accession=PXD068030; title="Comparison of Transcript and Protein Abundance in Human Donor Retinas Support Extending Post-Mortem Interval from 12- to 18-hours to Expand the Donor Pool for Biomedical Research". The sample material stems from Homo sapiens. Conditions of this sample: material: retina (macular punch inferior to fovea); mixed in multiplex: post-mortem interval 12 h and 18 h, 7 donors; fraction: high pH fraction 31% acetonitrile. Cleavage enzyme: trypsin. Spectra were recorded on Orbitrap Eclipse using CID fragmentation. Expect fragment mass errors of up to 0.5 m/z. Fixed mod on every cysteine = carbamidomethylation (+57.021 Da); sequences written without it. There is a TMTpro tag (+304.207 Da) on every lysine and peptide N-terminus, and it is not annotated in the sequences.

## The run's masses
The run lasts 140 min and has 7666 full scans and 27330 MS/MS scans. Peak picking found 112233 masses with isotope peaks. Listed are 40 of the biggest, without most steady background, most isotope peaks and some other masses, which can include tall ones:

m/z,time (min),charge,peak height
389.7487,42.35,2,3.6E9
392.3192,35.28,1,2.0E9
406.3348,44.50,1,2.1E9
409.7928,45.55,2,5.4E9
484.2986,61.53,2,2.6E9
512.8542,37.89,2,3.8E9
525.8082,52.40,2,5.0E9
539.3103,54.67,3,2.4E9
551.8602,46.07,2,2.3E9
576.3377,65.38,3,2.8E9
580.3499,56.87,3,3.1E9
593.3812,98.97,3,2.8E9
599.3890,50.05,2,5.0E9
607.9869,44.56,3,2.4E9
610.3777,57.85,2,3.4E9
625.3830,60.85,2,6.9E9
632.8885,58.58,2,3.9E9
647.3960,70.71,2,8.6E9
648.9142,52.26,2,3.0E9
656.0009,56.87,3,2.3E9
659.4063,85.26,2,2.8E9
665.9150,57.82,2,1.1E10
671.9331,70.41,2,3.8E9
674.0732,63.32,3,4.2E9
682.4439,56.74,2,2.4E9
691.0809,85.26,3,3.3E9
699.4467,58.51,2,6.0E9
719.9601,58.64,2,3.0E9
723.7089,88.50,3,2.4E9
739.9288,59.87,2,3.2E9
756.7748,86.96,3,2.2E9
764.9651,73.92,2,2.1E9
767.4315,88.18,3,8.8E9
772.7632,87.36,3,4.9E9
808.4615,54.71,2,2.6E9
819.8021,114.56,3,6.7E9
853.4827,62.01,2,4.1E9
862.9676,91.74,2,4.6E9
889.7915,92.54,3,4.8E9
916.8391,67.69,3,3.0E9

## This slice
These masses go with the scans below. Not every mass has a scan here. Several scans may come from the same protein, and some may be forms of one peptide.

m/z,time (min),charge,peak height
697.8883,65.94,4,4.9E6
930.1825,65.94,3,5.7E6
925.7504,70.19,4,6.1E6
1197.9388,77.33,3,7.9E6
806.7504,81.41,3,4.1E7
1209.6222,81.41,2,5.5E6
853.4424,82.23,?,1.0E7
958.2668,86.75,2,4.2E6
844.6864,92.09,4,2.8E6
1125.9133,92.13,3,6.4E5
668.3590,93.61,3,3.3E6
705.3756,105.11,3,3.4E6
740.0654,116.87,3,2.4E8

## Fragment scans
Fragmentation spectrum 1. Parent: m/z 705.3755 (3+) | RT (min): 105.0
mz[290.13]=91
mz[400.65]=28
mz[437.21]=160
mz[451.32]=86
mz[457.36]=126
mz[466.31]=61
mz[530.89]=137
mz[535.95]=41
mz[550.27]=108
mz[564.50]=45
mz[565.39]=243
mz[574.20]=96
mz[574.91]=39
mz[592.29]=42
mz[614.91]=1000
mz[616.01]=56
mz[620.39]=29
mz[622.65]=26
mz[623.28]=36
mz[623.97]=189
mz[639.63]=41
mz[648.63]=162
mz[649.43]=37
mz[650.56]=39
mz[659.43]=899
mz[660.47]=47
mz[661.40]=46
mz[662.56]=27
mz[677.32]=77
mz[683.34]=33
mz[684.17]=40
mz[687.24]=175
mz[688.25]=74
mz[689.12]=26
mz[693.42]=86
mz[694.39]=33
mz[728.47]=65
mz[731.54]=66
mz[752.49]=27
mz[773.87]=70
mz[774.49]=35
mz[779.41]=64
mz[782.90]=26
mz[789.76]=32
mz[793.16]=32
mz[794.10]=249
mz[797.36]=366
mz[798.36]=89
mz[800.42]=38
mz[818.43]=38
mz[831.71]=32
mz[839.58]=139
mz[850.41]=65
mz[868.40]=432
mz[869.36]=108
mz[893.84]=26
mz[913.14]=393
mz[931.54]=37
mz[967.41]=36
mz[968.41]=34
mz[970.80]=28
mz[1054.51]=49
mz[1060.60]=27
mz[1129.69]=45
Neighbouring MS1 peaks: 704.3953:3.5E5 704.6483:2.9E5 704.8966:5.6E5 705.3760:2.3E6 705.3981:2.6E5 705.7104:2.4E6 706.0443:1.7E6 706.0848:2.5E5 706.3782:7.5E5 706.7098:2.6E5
Suggested sequence: IEALSIESVASCLFDR
Confidence: 0.99
Fragment annotation: y2 = 290.13, y3 = 437.21, b7^2+ = 530.89, y4 = 550.27, b8-H2O^2+ = 565.39, b8^2+ = 574.20, y10^2+ = 592.29, b9-H2O^2+ = 614.91, b9^2+ = 623.97, y11^2+ = 648.63, b10^2+ = 659.43, b4 = 731.54, y6-H2O = 779.41, b12^2+ = 782.90, y6 = 797.36, y6 iso1 = 798.36, b5 = 818.43, b13^2+ = 839.58, y7-H2O = 850.41, y7 = 868.40, y7 iso1 = 869.36, b14^2+ = 913.14, b6 = 931.54, y8 = 967.41, y9 = 1054.51, b7 = 1060.60, b8-H2O = 1129.69

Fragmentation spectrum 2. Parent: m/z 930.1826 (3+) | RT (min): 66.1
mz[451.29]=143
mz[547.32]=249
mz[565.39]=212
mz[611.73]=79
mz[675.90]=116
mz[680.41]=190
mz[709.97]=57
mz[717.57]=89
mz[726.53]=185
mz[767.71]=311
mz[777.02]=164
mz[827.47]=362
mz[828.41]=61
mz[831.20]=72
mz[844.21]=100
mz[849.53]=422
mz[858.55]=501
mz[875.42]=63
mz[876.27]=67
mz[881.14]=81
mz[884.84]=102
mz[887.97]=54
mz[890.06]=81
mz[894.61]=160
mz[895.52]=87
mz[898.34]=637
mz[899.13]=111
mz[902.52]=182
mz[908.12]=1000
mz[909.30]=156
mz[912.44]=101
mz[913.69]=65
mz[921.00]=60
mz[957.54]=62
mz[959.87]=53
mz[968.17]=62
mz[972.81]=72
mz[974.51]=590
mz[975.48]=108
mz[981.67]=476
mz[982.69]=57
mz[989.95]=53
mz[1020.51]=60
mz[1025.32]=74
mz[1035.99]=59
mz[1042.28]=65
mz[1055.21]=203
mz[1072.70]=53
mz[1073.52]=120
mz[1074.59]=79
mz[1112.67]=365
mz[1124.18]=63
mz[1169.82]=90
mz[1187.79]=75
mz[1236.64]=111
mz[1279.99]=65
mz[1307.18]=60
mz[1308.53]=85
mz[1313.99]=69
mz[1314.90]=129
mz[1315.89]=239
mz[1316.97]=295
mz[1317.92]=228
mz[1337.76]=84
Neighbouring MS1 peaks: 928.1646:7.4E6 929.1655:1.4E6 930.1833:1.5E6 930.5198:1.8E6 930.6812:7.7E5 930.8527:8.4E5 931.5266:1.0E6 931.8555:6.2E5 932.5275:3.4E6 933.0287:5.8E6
Suggested sequence: KIQDEQTTYVFFDNK
Confidence: 0.99
Fragment annotation: y1 = 451.29, y2-H2O or b4^2+ = 547.32, y2 = 565.39, b6^2+ = 675.90, y3 = 680.41, b7-H2O^2+ = 717.57, b7^2+ = 726.53, b8^2+ = 777.02, y4 = 827.47, y4 iso1 = 828.41, b9-H2O^2+ = 849.53, b9^2+ = 858.55, b10^2+ = 908.12, y5-NH3 = 957.54, y5 = 974.51, y5 iso1 = 975.48, b11^2+ = 981.67, b12^2+ = 1055.21, y6 = 1073.52, y6 iso1 = 1074.59, b13^2+ = 1112.67, b14^2+ = 1169.82, y7 = 1236.64, y8 = 1337.76

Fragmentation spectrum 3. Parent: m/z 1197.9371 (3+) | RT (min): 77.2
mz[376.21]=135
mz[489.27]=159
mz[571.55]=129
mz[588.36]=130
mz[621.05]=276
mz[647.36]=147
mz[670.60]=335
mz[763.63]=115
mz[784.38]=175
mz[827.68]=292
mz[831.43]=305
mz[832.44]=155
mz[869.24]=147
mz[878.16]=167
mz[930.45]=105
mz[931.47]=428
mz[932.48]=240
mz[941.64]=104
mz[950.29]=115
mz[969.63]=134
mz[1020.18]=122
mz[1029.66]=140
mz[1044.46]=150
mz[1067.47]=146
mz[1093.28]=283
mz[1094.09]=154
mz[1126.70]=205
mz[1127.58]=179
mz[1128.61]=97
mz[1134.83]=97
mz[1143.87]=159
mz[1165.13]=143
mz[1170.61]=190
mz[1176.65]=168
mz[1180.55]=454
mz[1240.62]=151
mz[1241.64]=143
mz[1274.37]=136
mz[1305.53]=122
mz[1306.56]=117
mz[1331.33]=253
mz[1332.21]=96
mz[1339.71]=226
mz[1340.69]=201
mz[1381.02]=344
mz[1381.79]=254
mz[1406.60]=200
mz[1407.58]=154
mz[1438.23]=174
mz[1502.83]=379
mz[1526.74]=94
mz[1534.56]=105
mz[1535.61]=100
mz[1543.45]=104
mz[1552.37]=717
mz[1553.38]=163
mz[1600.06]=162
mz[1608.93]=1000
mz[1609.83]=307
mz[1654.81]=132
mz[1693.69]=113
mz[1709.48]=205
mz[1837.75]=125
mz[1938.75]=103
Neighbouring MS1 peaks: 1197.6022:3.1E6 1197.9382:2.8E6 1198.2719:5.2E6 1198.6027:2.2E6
Suggested sequence: LNDHFPLVVWQTGSGTQTN(+0.98)M(+15.99)NVNEVISNR
Confidence: 0.45
Next best: LNDHFPLVVWQTGSGTQTNM(+15.99)N(+0.98)VNEVISNR (0.30); LNDHFPLVVWQTGSGTQ(+0.98)TNM(+15.99)NVNEVISNR (0.15)
Localization is not certain.
Fragment annotation (top candidate): y3 = 376.21, y4 = 489.27, b7^2+ = 571.55, y5 = 588.36, b8^2+ = 621.05, b3 = 647.36, b9^2+ = 670.60, b10^2+ = 763.63, b4 = 784.38, b11^2+ = 827.68, y7 = 831.43, y7 iso1 = 832.44, b12^2+ = 878.16, y8 = 930.45, b5 = 931.47, b5 iso1 = 932.48, b14^2+ = 950.29, b15-H2O^2+ or y18^2+ = 969.63, b16-H2O^2+ = 1020.18, y9 = 1044.46, b17^2+ = 1093.28, b18-H2O^2+ = 1134.83, b18^2+ = 1143.87, y21^2+ = 1176.65, b8 = 1240.62, b8 iso1 = 1241.64, y24^2+ = 1331.33, b9 = 1339.71, b9 iso1 = 1340.69, b22^2+ = 1381.02, b23^2+ = 1438.23, b24^2+ = 1502.83, b25-H2O^2+ = 1543.45, b25^2+ = 1552.37, b26^2+ = 1608.93, y15 = 1693.69, b28^2+ = 1709.48, y17 = 1837.75, y18 = 1938.75

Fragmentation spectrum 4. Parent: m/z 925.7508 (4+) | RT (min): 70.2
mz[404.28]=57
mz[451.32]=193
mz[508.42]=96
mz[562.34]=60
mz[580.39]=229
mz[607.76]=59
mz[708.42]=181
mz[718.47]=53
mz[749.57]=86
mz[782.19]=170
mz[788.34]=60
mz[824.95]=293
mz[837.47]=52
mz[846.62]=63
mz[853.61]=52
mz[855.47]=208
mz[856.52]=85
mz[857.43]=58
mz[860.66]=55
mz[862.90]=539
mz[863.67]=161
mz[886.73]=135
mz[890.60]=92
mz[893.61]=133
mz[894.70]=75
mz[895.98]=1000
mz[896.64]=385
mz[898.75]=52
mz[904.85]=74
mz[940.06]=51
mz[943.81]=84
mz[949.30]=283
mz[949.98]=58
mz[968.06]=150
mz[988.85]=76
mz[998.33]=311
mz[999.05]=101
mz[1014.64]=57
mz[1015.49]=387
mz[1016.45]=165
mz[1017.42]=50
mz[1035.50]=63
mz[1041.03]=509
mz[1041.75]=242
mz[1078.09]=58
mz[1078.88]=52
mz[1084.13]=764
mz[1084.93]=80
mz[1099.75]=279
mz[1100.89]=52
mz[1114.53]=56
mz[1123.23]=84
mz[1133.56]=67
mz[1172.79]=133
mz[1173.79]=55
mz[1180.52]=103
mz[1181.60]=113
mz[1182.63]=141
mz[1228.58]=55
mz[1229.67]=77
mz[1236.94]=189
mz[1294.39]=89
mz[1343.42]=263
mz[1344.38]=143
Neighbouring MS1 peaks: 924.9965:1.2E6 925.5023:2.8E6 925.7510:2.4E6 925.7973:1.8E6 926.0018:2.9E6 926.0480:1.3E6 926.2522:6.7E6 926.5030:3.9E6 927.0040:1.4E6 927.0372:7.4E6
Suggested sequence: CKPVNTFVHEPLVDVQNVCFQEK
Confidence: 0.99
Fragment annotation: y1 = 451.32, y5^2+ = 508.42, y2-H2O = 562.34, y2 = 580.39, y3 = 708.42, b15^3+ = 782.19, b16^3+ = 824.95, y4-H2O = 837.47, b9^2+ = 846.62, y4 = 855.47, y4 iso1 = 856.52, b17^3+ = 862.90, b18^3+ = 895.98, b19^3+ = 949.30, b20^3+ = 998.33, y5 = 1015.49, y5 iso1 = 1016.45, b21^3+ = 1041.03, b22^3+ = 1084.13, y16^2+ or b14^2+ = 1123.23, b15^2+ = 1172.79, y7 = 1228.58, b16^2+ = 1236.94, b18^2+ = 1343.42

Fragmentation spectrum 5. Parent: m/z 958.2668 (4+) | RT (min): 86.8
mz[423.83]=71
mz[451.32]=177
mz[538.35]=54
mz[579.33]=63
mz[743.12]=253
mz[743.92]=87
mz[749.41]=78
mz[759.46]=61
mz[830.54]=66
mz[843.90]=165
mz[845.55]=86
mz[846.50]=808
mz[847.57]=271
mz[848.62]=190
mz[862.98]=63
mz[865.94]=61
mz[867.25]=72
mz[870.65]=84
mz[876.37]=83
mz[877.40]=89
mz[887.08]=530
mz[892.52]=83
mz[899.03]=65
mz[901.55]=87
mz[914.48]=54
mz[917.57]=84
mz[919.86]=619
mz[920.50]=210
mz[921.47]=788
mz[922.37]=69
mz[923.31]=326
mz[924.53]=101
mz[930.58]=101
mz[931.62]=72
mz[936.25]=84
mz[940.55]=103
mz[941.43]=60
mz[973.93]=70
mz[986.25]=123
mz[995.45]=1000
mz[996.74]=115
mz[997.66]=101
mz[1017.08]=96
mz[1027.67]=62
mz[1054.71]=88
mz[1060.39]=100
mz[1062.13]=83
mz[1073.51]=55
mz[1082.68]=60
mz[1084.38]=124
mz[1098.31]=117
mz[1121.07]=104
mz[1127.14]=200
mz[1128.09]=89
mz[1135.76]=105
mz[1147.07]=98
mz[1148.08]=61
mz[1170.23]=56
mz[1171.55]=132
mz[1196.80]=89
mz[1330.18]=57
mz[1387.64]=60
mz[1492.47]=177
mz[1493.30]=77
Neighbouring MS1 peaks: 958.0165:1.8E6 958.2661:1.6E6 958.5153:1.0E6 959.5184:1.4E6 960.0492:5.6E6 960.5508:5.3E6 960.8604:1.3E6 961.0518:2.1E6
Suggested sequence: SQSSNDTFPTAM(+15.99)HIAAAIEVHEVLLPGLQK selected as M+1
Confidence: 0.85
Fragment annotation: y5^2+ = 423.83, y1 = 451.32, y4 = 749.41, b21^3+ = 843.90, y5 = 846.50, y5 iso1 = 847.57, b13^2+ = 862.98, y22^3+ or b22^3+ = 887.08, b23^3+ or b14^2+ = 919.86, b6 = 923.31, b25^3+ = 995.45, y16^2+ = 996.74, b17-H2O^2+ = 1017.08, y7-H2O = 1054.71, b18-H2O^2+ = 1073.51, b18^2+ = 1082.68, b28^3+ = 1084.38, b29^3+ = 1127.14, b19^2+ = 1147.07, b8 = 1171.55, b20^2+ = 1196.80, b25^2+ = 1492.47

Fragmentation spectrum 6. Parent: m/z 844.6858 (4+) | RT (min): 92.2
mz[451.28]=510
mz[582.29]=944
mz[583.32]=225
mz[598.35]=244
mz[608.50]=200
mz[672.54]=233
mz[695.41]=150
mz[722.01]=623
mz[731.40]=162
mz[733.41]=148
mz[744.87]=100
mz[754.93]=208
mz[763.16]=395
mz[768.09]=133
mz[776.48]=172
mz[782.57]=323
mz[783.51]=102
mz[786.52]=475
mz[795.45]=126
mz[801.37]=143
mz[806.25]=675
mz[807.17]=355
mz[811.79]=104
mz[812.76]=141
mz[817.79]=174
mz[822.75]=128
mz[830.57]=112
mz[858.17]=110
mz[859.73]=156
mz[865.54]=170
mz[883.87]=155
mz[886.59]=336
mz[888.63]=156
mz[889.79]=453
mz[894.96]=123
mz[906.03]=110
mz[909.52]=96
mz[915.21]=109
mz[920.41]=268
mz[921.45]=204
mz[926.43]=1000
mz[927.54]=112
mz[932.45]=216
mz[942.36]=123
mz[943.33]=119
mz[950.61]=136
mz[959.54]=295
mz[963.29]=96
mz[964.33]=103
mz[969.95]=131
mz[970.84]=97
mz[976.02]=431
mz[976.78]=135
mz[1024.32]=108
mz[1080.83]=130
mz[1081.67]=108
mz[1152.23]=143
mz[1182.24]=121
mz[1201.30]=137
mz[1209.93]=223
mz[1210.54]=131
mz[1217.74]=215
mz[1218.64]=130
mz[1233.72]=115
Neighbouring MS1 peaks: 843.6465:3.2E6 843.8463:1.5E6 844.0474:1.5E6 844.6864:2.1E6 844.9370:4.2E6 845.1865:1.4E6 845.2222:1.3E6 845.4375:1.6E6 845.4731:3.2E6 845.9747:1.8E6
Suggested sequence: FEALAAHDALVELSGAM(+15.99)NTTACSLMK
Confidence: 0.99
Fragment annotation: y1 = 451.28, y2 = 582.29, y2 iso1 = 583.32, y8^2+ = 608.50, b10^2+ = 672.54, y3 = 695.41, b11^2+ = 722.01, y4 = 782.57, y4 iso1 = 783.51, b12^2+ = 786.52, b14^2+ = 886.59, b15^2+ = 915.21, y5 = 942.36, b16^2+ = 950.61, b17^2+ = 1024.32, b20^2+ = 1182.24, b21^2+ = 1217.74

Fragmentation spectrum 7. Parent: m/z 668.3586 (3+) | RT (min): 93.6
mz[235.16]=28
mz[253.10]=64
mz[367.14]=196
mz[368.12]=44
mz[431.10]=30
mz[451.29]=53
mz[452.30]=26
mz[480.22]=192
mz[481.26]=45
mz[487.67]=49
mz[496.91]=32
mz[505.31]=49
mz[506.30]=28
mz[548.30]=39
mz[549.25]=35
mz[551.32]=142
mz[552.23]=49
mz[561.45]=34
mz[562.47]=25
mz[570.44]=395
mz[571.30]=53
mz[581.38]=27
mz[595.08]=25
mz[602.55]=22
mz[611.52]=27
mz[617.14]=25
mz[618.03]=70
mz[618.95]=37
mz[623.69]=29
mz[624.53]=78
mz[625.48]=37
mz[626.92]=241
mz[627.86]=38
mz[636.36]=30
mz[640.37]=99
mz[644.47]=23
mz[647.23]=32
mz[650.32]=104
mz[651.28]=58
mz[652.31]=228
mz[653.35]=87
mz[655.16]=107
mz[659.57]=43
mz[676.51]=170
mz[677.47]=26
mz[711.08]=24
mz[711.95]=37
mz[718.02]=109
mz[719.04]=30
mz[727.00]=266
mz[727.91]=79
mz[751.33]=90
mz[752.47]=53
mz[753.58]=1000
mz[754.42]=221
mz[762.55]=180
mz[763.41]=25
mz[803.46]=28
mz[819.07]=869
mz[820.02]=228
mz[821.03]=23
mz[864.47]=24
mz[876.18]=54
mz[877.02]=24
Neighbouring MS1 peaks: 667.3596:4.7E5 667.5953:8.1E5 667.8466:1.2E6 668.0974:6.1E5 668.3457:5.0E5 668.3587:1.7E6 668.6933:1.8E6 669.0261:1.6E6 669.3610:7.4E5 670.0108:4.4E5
Suggested sequence: LMNESLM(+15.99)LVTALNPH
Confidence: 0.90
Fragment annotation: y2 = 253.10, y3 = 367.14, y3 iso1 = 368.12, y4 = 480.22, y4 iso1 = 481.26, y5 = 551.32, y5 iso1 = 552.23, b7^2+ = 570.44, b8^2+ = 626.92, y6 = 652.31, y6 iso1 = 653.35, b9^2+ = 676.51, b10-H2O^2+ = 718.02, b10^2+ = 727.00, y7 = 751.33, y7 iso1 = 752.47, b11-H2O^2+ = 753.58, b11^2+ = 762.55, b12^2+ = 819.07, y8 = 864.47

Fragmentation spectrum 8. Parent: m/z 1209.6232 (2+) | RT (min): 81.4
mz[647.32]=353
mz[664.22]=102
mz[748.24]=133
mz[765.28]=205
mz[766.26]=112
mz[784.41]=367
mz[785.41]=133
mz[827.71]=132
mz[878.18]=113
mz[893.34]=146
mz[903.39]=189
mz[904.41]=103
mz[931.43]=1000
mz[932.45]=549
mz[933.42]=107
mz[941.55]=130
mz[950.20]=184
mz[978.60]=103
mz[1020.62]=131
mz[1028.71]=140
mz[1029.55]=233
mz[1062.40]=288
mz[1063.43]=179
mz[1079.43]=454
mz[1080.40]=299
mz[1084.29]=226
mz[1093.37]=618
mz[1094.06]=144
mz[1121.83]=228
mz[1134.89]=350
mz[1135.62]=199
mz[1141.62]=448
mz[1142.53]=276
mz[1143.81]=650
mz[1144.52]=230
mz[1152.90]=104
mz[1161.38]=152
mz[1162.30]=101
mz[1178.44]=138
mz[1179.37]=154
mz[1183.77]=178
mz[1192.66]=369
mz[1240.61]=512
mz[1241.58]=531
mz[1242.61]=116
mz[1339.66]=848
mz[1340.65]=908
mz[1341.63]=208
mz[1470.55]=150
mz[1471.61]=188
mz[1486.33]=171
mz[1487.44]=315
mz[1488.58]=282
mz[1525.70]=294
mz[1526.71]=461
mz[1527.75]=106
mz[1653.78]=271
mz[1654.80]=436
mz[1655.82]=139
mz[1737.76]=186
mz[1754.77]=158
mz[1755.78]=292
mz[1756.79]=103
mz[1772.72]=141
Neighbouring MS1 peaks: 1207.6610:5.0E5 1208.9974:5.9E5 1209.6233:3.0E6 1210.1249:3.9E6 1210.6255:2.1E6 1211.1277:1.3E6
Suggested sequence: LNDHFPLVVWQTGSGTQTN
Confidence: 0.99
Fragment annotation: b3 = 647.32, y7 = 664.22, y8-NH3 = 748.24, y8 = 765.28, b4 = 784.41, b4 iso1 = 785.41, y9 = 893.34, a5 = 903.39, b5 = 931.43, b5 iso1 = 932.45, b15^2+ = 978.60, y10-NH3 = 1062.40, y10-NH3 iso1 = 1063.43, y10 = 1079.43, y10 iso1 = 1080.40, b7 = 1141.62, b7 iso1 = 1142.53, b18^2+ = 1143.81, y11 = 1178.44, b8 = 1240.61, b9 = 1339.66, b10 = 1525.70, b11 = 1653.78, y16-NH3 or b12 = 1754.77

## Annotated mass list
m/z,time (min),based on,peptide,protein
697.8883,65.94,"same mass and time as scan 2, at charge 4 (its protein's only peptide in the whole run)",KIQDEQTTYVFFDNK,JAM3 (rests on one peptide)
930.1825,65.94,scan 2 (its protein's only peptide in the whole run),KIQDEQTTYVFFDNK,JAM3 (rests on one peptide)
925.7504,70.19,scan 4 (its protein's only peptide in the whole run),CKPVNTFVHEPLVDVQNVCFQEK,RNASE1 (rests on one peptide)
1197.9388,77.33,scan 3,LNDHFPLVVWQTGSGTQTN(+0.98)M(+15.99)NVNEVISNR (site uncertain),FH
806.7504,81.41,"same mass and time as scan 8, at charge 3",LNDHFPLVVWQTGSGTQTN,FH
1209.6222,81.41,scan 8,LNDHFPLVVWQTGSGTQTN,FH
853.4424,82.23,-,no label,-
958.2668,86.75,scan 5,SQSSNDTFPTAM(+15.99)HIAAAIEVHEVLLPGLQK selected as M+1,FH
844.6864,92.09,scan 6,FEALAAHDALVELSGAM(+15.99)NTTACSLMK,FH
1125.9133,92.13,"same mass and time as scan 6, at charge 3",FEALAAHDALVELSGAM(+15.99)NTTACSLMK,FH
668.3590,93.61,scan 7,LMNESLM(+15.99)LVTALNPH,FH
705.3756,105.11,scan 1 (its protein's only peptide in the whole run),IEALSIESVASCLFDR,MFRP (rests on one peptide)
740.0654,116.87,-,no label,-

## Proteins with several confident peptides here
- Scans 3, 5, 6, 7 and 8: 5 peptides of Fumarate hydratase, mitochondrial (FH, P07954). These scans cover residues 132-160, 184-213, 312-337 and 448-462 of its 510 residues.